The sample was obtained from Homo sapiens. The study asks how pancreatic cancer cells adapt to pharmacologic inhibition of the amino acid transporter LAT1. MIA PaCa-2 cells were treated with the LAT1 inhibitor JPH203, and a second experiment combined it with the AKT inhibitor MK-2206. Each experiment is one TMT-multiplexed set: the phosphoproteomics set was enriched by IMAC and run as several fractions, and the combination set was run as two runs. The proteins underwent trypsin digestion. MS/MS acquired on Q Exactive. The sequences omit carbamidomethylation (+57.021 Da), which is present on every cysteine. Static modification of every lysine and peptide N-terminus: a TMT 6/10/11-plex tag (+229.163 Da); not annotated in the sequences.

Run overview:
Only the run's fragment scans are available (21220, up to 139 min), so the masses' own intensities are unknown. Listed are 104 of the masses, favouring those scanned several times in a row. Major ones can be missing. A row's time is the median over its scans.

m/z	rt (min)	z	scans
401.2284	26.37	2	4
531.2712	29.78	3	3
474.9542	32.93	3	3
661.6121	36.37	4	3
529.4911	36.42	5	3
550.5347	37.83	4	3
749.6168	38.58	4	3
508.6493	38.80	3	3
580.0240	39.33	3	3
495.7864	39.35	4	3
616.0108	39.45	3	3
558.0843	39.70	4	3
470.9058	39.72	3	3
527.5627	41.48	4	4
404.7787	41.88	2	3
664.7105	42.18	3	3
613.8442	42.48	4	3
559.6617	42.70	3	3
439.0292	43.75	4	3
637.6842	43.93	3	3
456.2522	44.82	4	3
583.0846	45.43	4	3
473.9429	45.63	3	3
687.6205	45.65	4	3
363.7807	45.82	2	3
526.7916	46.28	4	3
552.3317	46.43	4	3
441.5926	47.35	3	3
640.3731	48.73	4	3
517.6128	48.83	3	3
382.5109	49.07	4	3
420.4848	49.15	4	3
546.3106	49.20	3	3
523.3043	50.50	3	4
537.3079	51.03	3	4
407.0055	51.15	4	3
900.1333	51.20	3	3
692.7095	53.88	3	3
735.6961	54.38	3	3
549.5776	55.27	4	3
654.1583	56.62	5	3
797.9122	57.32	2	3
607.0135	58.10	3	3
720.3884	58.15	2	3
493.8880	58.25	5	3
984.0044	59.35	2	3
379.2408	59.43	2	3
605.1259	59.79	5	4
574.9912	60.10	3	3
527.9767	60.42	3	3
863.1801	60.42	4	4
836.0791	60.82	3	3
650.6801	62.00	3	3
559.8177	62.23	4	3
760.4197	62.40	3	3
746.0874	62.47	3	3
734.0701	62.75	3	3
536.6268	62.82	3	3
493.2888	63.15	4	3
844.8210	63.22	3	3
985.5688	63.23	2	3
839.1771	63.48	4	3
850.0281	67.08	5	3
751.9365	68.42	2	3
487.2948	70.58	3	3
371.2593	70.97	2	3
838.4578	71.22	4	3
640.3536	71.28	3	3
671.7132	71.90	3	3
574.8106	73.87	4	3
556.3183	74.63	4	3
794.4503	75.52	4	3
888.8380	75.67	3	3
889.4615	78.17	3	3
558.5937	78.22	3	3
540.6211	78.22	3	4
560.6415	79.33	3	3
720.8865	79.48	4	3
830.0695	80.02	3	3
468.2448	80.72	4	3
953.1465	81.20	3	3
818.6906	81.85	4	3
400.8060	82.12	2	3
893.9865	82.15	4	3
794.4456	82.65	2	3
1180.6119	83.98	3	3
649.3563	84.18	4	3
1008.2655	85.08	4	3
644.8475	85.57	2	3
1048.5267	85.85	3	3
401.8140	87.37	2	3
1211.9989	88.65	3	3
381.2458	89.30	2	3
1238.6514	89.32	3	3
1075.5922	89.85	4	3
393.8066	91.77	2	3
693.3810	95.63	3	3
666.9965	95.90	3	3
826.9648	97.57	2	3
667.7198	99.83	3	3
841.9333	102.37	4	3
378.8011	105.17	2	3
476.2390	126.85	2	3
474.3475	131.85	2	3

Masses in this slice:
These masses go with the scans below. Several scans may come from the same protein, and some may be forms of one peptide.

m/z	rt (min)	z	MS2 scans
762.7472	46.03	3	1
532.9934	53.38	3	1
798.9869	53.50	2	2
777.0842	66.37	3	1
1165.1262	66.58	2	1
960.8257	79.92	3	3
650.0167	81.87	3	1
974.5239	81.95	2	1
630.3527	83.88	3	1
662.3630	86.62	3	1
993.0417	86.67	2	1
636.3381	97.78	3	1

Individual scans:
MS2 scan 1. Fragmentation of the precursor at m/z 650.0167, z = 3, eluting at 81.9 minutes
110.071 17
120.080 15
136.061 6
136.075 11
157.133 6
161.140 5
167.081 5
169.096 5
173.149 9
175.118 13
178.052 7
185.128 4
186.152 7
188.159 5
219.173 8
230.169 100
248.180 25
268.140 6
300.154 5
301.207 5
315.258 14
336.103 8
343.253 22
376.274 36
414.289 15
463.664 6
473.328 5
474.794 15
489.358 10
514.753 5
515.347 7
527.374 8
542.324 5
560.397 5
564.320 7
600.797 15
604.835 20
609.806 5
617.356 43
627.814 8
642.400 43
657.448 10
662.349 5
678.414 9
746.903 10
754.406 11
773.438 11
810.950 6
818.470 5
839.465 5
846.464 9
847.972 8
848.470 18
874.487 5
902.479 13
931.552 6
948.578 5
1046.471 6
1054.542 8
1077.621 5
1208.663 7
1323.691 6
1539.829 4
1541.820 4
First choice: LALDMEIS[+79.9663]AYRK
Chance of being right: 99%
Source protein: Lamin-B1 (LMNB1, P20700)
Annotated peaks:
m/z 136.075: Imm-Y
m/z 157.133: internal AL-CO
m/z 185.128: internal AL
m/z 230.169: cleaved tag
m/z 300.154: internal ALD
m/z 315.258: a(1)+
m/z 343.253: b(1)+
m/z 376.274: y(1)+
m/z 414.289: b(2)+
m/z 474.794: y(6)-H3PO4++
m/z 515.347: y(2)-NH3+
m/z 527.374: b(3)+
m/z 604.835: y(8)-H3PO4++
m/z 617.356: precursor-H3PO4+++
m/z 642.400: b(4)+
m/z 662.349: y(9)-H3PO4++
m/z 678.414: y(3)-NH3+
m/z 754.406: y(11)-H3PO4++
m/z 773.438: b(5)+
m/z 874.487: a(6)+
m/z 902.479: b(6)+
m/z 948.578: y(6)-H3PO4+
m/z 1077.621: y(7)-H3PO4+
m/z 1208.663: y(8)-H3PO4+
m/z 1323.691: y(9)-H3PO4+

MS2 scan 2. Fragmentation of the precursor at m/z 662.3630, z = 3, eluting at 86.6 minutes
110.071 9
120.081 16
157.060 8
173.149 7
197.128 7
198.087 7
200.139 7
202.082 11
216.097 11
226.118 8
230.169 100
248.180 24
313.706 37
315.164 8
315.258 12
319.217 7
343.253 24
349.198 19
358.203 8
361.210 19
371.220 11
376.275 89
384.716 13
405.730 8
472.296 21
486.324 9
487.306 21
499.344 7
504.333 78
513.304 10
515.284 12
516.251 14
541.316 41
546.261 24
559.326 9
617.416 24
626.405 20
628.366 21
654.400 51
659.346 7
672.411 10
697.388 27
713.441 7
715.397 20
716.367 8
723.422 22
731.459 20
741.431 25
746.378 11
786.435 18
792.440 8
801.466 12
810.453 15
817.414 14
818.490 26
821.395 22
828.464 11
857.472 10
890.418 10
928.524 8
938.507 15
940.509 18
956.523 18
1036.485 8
First choice: IESLS[+79.9663]SQLSNLQK
Chance of being right: 55%
Alternative assignments: IES[+79.9663]LSSQLSNLQK 45%
Source protein: Lamin-B1 (LMNB1, P20700)
Annotated peaks (best match):
m/z 198.087: internal SQ-H2O
m/z 202.082: internal SN
m/z 216.097: internal SQ
m/z 230.169: cleaved tag
m/z 315.164: internal LSN
m/z 315.258: a(1)+
m/z 343.253: b(1)+
m/z 376.275: y(1)+
m/z 472.296: b(2)+
m/z 486.324: y(2)-H2O+
m/z 487.306: y(2)-NH3+
m/z 504.333: y(2)+
m/z 541.316: b(3)-H2O+
m/z 559.326: b(3)+
m/z 617.416: y(3)+
m/z 654.400: b(4)-H2O+
m/z 672.411: b(4)+
m/z 731.459: y(4)+
m/z 741.431: b(5)-H3PO4+
m/z 801.466: y(5)-NH3+
m/z 818.490: y(5)+
m/z 821.395: b(5)-H2O+
m/z 828.464: b(6)-H3PO4+
m/z 956.523: b(7)-H3PO4+
m/z 1036.485: b(7)-H2O+

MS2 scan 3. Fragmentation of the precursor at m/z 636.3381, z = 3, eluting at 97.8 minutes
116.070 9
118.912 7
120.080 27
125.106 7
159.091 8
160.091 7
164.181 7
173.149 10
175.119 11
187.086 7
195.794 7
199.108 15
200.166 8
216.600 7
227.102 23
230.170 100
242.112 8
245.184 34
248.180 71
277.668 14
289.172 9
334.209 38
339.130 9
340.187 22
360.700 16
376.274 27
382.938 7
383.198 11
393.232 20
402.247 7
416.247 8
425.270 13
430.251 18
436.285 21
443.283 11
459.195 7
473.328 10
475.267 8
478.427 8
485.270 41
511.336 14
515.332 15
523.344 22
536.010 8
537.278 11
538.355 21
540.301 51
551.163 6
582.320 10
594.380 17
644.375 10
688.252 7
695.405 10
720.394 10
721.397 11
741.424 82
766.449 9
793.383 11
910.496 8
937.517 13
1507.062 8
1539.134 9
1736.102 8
First choice: WS[+79.9663]PIASTLPELVQR via the M+1 peak
Chance of being right: 99%
Source protein: Dynactin subunit 2 (DCTN2, Q13561)
Annotated peaks:
m/z 159.091: Imm-W
m/z 175.119: y(1)+
m/z 230.170: cleaved tag
m/z 340.187: internal LPE
m/z 402.247: y(3)+
m/z 416.247: b(1)+
m/z 485.270: b(2)-H3PO4+
m/z 515.332: y(4)+
m/z 582.320: b(3)-H3PO4+
m/z 644.375: y(5)+
m/z 695.405: b(4)-H3PO4+
m/z 741.424: y(6)+
m/z 766.449: b(5)-H3PO4+
m/z 793.383: b(4)+

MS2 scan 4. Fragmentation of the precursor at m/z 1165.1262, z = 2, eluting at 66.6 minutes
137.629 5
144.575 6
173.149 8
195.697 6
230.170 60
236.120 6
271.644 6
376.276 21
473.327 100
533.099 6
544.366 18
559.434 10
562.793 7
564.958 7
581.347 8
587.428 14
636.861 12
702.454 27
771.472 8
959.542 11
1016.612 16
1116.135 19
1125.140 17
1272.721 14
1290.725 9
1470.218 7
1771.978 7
First choice: KDS[+79.9663]SSVVEWTQAPK
Chance of being right: 55%
Alternative assignments: KDSSS[+79.9663]VVEWTQAPK 20%; KDSS[+79.9663]SVVEWTQAPK 15%; KDSSSVVEWT[+79.9663]QAPK 5%
Source protein: TBC1 domain family member 15 (TBC1D15, Q8TC07)
Annotated peaks (best match):
m/z 230.170: cleaved tag
m/z 376.276: y(1)+
m/z 473.327: y(2)+
m/z 544.366: y(3)+
m/z 559.434: a(1)+
m/z 587.428: b(1)+
m/z 636.861: b(8)-H3PO4++
m/z 702.454: b(2)+
m/z 771.472: b(3)-H3PO4+
m/z 959.542: y(6)+
m/z 1116.135: precursor-H3PO4++
m/z 1272.721: b(8)-H3PO4+

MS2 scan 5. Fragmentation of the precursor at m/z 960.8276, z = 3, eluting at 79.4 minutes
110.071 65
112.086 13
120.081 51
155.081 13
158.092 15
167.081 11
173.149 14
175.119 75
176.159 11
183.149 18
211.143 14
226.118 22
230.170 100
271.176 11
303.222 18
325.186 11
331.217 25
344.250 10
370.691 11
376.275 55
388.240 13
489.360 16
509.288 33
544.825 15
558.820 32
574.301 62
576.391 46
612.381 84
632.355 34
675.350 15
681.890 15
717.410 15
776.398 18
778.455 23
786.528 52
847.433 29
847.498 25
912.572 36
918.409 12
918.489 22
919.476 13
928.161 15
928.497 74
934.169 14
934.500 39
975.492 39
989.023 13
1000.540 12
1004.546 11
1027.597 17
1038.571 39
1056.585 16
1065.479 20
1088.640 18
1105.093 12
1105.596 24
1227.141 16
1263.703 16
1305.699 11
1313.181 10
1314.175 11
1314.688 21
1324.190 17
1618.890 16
First choice: TGADTTAAGPLFQQRPYPS[+79.9663]PGAVLR
Chance of being right: 99%
Source protein: Polyglutamine-binding protein 1 (PQBP1, O60828)
Annotated peaks:
m/z 112.086: Imm-R-NH3
m/z 120.081: Imm-F
m/z 158.092: y(1)-NH3+
m/z 175.119: y(1)+
m/z 226.118: internal AGP
m/z 230.170: cleaved tag
m/z 271.176: y(2)-NH3+
m/z 303.222: a(1)+
m/z 325.186: internal PGAV
m/z 331.217: b(1)+
m/z 388.240: b(2)+
m/z 574.301: b(4)+
m/z 612.381: y(6)+
m/z 675.350: b(5)+
m/z 776.398: b(6)+
m/z 778.455: y(8)-H3PO4+
m/z 847.433: b(7)+
m/z 928.161: precursor-H3PO4+++
m/z 975.492: b(9)+
m/z 1038.571: y(10)-H3PO4+
m/z 1105.093: y(21)-H3PO4++
m/z 1105.596: y(21)-H3PO4++ iso1
m/z 1314.688: b(12)-H2O+

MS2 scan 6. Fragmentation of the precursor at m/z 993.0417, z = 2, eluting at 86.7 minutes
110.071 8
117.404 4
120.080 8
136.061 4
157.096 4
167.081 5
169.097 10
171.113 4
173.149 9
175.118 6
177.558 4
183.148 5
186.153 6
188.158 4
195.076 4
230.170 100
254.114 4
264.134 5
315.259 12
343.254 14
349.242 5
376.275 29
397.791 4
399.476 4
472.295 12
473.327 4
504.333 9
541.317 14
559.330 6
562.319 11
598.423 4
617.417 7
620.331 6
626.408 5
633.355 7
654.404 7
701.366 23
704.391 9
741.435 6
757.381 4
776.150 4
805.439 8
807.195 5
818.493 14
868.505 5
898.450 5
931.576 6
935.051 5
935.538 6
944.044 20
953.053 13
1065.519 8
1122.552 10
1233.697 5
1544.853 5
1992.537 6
First choice: IES[+79.9663]LSSQLSNLQK
Chance of being right: 85%
Alternative assignments: IESLS[+79.9663]SQLSNLQK 10%
Source protein: Lamin-B1 (LMNB1, P20700)
Annotated peaks (best match):
m/z 230.170: cleaved tag
m/z 315.259: a(1)+
m/z 343.254: b(1)+
m/z 376.275: y(1)+
m/z 472.295: b(2)+
m/z 504.333: y(2)+
m/z 541.317: b(3)-H3PO4+
m/z 617.417: y(3)+
m/z 654.404: b(4)-H3PO4+
m/z 741.435: b(5)-H3PO4+
m/z 818.493: y(5)+
m/z 931.576: y(6)+
m/z 944.044: precursor-H3PO4++
m/z 1233.697: y(9)+
m/z 1544.853: y(12)-H3PO4+

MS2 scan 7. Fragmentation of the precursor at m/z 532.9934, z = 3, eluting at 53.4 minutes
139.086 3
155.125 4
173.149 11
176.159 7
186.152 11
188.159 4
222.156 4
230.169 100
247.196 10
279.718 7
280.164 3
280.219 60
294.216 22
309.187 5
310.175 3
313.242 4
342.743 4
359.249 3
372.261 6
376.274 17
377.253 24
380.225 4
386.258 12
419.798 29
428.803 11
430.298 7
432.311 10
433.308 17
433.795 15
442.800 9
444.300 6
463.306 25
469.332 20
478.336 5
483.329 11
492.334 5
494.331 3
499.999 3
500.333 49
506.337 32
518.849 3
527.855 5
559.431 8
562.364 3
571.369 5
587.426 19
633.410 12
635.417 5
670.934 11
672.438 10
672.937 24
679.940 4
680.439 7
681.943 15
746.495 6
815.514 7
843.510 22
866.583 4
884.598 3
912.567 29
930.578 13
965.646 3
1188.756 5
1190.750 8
First choice: KPS[+79.9663]LVASK
Chance of being right: 99%
Source protein: cAMP-regulated phosphoprotein 19 (ARPP19, P56211)
Annotated peaks:
m/z 230.169: cleaved tag
m/z 294.216: b(1)++
m/z 342.743: b(2)++
m/z 359.249: y(1)-NH3+
m/z 376.274: y(1)+
m/z 377.253: b(3)-H3PO4++
m/z 433.795: b(4)-H3PO4++
m/z 463.306: y(2)+
m/z 483.329: b(5)-H3PO4++
m/z 500.333: precursor-H3PO4+++
m/z 518.849: b(6)-H3PO4++
m/z 559.431: a(1)+
m/z 562.364: b(7)-H3PO4++
m/z 587.426: b(1)+
m/z 633.410: y(4)+
m/z 746.495: y(5)+
m/z 815.514: y(6)-H3PO4+
m/z 866.583: b(4)-H3PO4+
m/z 912.567: y(7)-H3PO4+
m/z 965.646: b(5)-H3PO4+

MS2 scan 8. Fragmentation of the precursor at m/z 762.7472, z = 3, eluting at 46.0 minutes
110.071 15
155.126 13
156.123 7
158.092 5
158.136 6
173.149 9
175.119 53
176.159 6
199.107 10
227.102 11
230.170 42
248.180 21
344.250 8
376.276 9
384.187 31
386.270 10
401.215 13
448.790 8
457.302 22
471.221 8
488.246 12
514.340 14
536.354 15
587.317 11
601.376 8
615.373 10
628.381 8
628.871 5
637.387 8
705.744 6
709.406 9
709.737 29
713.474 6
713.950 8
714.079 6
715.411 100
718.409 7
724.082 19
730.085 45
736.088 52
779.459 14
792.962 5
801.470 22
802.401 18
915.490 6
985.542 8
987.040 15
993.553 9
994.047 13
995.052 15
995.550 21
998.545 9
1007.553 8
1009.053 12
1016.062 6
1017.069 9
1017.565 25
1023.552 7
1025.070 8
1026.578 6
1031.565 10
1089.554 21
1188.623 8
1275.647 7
First choice: RKTS[+79.9663]SVSSISQVSPER
Chance of being right: 80%
Alternative assignments: RKT[+79.9663]SSVSSISQVSPER 15%
Source protein: Phosphatidylinositol 4-kinase alpha (PI4KA, P42356)
Annotated peaks (best match):
m/z 158.092: y(1)-NH3+
m/z 175.119: y(1)+
m/z 230.170: cleaved tag
m/z 384.187: y(3)-NH3+
m/z 386.270: b(1)+
m/z 401.215: y(3)+
m/z 457.302: b(4)-H3PO4++
m/z 471.221: y(4)-NH3+
m/z 488.246: y(4)+
m/z 587.317: y(5)+
m/z 637.387: b(8)-H3PO4++
m/z 730.085: precursor-H3PO4+++
m/z 801.470: b(11)-H3PO4++
m/z 802.401: y(7)+
m/z 915.490: y(8)+
m/z 1089.554: y(10)+
m/z 1188.623: y(11)+
m/z 1275.647: y(12)+

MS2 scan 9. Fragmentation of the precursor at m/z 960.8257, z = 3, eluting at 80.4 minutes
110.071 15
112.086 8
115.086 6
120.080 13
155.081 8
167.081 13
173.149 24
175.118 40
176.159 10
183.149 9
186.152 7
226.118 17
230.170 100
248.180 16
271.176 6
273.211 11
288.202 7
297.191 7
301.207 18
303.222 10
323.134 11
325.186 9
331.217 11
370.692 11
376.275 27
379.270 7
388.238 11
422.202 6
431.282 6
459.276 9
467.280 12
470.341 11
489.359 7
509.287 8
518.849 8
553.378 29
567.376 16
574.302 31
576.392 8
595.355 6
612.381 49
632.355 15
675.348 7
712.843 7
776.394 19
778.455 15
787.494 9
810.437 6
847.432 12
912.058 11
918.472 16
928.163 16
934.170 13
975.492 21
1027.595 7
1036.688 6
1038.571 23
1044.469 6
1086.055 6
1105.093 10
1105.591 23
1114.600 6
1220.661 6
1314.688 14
The same precursor as scan 5. The peaks in common include that scan's b(2)+, b(4)+, b(5)+, b(6)+, b(7)+, b(9)+, y(1)+ and y(6)+.
First choice: TGADTTAAGPLFQQRPYPS[+79.9663]PGAVLR
Chance of being right: 99%
Source protein: Polyglutamine-binding protein 1 (PQBP1, O60828)
Annotated peaks:
m/z 112.086: Imm-R-NH3
m/z 120.080: Imm-F
m/z 175.118: y(1)+
m/z 226.118: internal AGP
m/z 230.170: cleaved tag
m/z 271.176: y(2)-NH3+
m/z 288.202: y(2)+
m/z 303.222: a(1)+
m/z 325.186: internal PGAV
m/z 331.217: b(1)+
m/z 388.238: b(2)+
m/z 431.282: a(3)+
m/z 459.276: b(3)+
m/z 574.302: b(4)+
m/z 595.355: y(6)-NH3+
m/z 612.381: y(6)+
m/z 675.348: b(5)+
m/z 776.394: b(6)+
m/z 778.455: y(8)-H3PO4+
m/z 847.432: b(7)+
m/z 918.472: b(8)+
m/z 928.163: precursor-H3PO4+++
m/z 975.492: b(9)+
m/z 1038.571: y(10)-H3PO4+
m/z 1086.055: b(19)-H3PO4++
m/z 1105.093: y(21)-H3PO4++
m/z 1105.591: y(21)-H3PO4++ iso1
m/z 1314.688: b(12)-H2O+

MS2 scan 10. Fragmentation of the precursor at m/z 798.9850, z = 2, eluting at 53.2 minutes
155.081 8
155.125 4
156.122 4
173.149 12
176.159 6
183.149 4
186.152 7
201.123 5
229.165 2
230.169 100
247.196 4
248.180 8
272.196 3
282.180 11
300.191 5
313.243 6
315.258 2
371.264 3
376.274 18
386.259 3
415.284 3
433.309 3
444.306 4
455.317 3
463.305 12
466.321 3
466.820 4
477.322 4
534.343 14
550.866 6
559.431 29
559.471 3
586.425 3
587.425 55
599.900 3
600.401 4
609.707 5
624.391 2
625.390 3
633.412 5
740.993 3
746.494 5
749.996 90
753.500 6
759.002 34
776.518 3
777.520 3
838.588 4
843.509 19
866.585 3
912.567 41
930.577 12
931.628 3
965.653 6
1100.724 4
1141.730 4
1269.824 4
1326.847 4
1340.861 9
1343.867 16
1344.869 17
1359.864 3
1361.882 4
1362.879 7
The same neutral mass as scan 7, at another charge and at about the same time. Recurring here: scan 7's b(1)+, y(1)+, y(2)+, y(4)+ and y(5)+.
First choice: KPS[+79.9663]LVASK
Chance of being right: 99%
Source protein: cAMP-regulated phosphoprotein 19 (ARPP19, P56211)
Annotated peaks:
m/z 230.169: cleaved tag
m/z 376.274: y(1)+
m/z 463.305: y(2)+
m/z 534.343: y(3)+
m/z 559.431: a(1)+
m/z 587.425: b(1)+
m/z 633.412: y(4)+
m/z 746.494: y(5)+
m/z 749.996: precursor-H3PO4++
m/z 753.500: b(3)-H3PO4+
m/z 866.585: b(4)-H3PO4+
m/z 912.567: y(7)-H3PO4+
m/z 965.653: b(5)-H3PO4+

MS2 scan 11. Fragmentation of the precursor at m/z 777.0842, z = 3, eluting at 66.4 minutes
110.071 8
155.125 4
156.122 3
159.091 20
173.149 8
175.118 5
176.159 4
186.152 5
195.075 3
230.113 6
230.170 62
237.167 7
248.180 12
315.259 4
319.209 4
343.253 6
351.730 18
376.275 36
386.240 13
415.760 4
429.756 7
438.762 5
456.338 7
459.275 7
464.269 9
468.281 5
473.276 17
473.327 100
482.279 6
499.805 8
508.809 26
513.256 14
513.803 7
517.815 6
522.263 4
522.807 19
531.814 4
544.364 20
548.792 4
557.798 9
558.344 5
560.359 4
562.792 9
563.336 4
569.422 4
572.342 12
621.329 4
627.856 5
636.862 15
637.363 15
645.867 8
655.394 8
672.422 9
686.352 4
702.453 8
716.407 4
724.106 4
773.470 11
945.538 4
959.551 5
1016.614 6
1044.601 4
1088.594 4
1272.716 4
First choice: KDS[+79.9663]SSVVEWTQAPK
Chance of being right: 80%
Alternative assignments: KDSSS[+79.9663]VVEWTQAPK 10%; KDSS[+79.9663]SVVEWTQAPK 10%
Source protein: TBC1 domain family member 15 (TBC1D15, Q8TC07)
Annotated peaks (best match):
m/z 159.091: Imm-W
m/z 230.113: internal TQ
m/z 230.170: cleaved tag
m/z 237.167: y(2)++
m/z 351.730: b(2)++
m/z 376.275: y(1)+
m/z 386.240: b(3)-H3PO4++
m/z 429.756: b(4)-H3PO4++
m/z 473.276: b(5)-H3PO4++
m/z 473.327: y(2)+
m/z 513.256: b(5)-H2O++
m/z 522.263: b(5)++
m/z 522.807: b(6)-H3PO4++
m/z 544.364: y(3)+
m/z 562.792: b(6)-H2O++
m/z 572.342: b(7)-H3PO4++
m/z 621.329: b(7)++
m/z 636.862: b(8)-H3PO4++
m/z 637.363: b(8)-H3PO4++ iso1
m/z 655.394: y(4)-NH3+
m/z 672.422: y(4)+
m/z 702.453: b(2)+
m/z 773.470: y(5)+
m/z 945.538: b(5)-H3PO4+
m/z 959.551: y(6)+
m/z 1044.601: b(6)-H3PO4+
m/z 1088.594: y(7)+
m/z 1272.716: b(8)-H3PO4+

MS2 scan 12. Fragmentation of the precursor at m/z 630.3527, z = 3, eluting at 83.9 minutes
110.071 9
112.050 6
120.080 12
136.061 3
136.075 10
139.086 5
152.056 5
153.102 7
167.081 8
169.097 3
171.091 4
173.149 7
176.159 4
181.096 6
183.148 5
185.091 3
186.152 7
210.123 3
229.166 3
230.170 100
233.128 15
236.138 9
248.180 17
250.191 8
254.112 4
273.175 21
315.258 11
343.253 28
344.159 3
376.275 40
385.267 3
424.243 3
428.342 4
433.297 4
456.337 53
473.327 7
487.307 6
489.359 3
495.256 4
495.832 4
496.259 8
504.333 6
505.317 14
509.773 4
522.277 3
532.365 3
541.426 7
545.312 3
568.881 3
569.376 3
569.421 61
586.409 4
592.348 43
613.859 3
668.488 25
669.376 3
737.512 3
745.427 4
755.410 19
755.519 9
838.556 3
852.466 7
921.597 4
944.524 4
First choice: LLIVSTT[+79.9663]PYSEK
Chance of being right: 80%
Alternative assignments: LLIVST[+79.9663]TPYSEK 15%
Source protein: RuvB-like 2 (RUVBL2, Q9Y230)
Annotated peaks (best match):
m/z 136.075: Imm-Y
m/z 230.170: cleaved tag
m/z 315.258: a(1)+
m/z 343.253: b(1)+
m/z 376.275: y(1)+
m/z 428.342: a(2)+
m/z 456.337: b(2)+
m/z 487.307: y(2)-H2O+
m/z 505.317: y(2)+
m/z 541.426: a(3)+
m/z 569.421: b(3)+
m/z 592.348: y(3)+
m/z 668.488: b(4)+
m/z 737.512: b(5)-H2O+
m/z 755.410: y(4)+
m/z 755.519: b(5)+
m/z 838.556: b(6)-H2O+
m/z 852.466: y(5)+

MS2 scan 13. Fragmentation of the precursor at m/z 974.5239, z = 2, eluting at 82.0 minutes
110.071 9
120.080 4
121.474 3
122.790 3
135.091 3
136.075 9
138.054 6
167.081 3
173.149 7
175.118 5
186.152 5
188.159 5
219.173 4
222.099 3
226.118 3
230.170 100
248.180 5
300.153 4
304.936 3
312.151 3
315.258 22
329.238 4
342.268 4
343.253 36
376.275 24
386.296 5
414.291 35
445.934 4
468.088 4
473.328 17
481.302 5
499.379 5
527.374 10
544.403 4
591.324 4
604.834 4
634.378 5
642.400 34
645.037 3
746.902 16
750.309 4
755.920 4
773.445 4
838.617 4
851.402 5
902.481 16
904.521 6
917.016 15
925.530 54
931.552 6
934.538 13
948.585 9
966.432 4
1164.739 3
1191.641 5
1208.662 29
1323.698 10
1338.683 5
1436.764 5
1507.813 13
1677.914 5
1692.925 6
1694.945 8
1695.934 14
Same neutral mass as scan 1, at another charge and at about the same time. Shared peaks include that scan's b(1)+, b(2)+, b(3)+, b(4)+, b(5)+, b(6)+ and y(1)+.
First choice: LALDMEIS[+79.9663]AYRK
Chance of being right: 99%
Source protein: Lamin-B1 (LMNB1, P20700)
Annotated peaks:
m/z 136.075: Imm-Y
m/z 230.170: cleaved tag
m/z 300.153: internal ALD
m/z 315.258: a(1)+
m/z 343.253: b(1)+
m/z 376.275: y(1)+
m/z 386.296: a(2)+
m/z 414.291: b(2)+
m/z 499.379: a(3)+
m/z 527.374: b(3)+
m/z 604.834: y(8)-H3PO4++
m/z 642.400: b(4)+
m/z 773.445: b(5)+
m/z 902.481: b(6)+
m/z 925.530: precursor-H3PO4++
m/z 948.585: y(6)-H3PO4+
m/z 1208.662: y(8)-H3PO4+
m/z 1323.698: y(9)-H3PO4+
m/z 1436.764: y(10)-H3PO4+
m/z 1507.813: y(11)-H3PO4+

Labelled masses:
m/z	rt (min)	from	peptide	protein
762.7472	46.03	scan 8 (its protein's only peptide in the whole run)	RKTS[+79.9663]SVSSISQVSPER (site uncertain)	PI4KA (rests on one peptide)
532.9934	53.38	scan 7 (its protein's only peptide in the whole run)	KPS[+79.9663]LVASK	ARPP19 (rests on one peptide)
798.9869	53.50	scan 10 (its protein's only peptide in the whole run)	KPS[+79.9663]LVASK	ARPP19 (rests on one peptide)
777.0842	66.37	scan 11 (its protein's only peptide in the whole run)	KDS[+79.9663]SSVVEWTQAPK (site uncertain)	TBC1D15 (rests on one peptide)
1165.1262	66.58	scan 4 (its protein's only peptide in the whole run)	KDS[+79.9663]SSVVEWTQAPK (site uncertain)	TBC1D15 (rests on one peptide)
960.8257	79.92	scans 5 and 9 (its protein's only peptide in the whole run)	TGADTTAAGPLFQQRPYPS[+79.9663]PGAVLR	PQBP1 (rests on one peptide)
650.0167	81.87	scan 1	LALDMEIS[+79.9663]AYRK	LMNB1
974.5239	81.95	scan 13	LALDMEIS[+79.9663]AYRK	LMNB1
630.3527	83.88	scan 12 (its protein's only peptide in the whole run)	LLIVSTT[+79.9663]PYSEK (site uncertain)	RUVBL2 (rests on one peptide)
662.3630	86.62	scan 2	IESLS[+79.9663]SQLSNLQK (site uncertain)	LMNB1
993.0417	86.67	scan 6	IES[+79.9663]LSSQLSNLQK (site uncertain)	LMNB1
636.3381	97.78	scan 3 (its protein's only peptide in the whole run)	WS[+79.9663]PIASTLPELVQR via the M+1 peak	DCTN2 (rests on one peptide)

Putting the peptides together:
- Scans 1, 2, 6 and 13: 2 peptides of Lamin-B1 (LMNB1, P20700). These scans cover residues 300-312 and 368-379 of its 586 residues.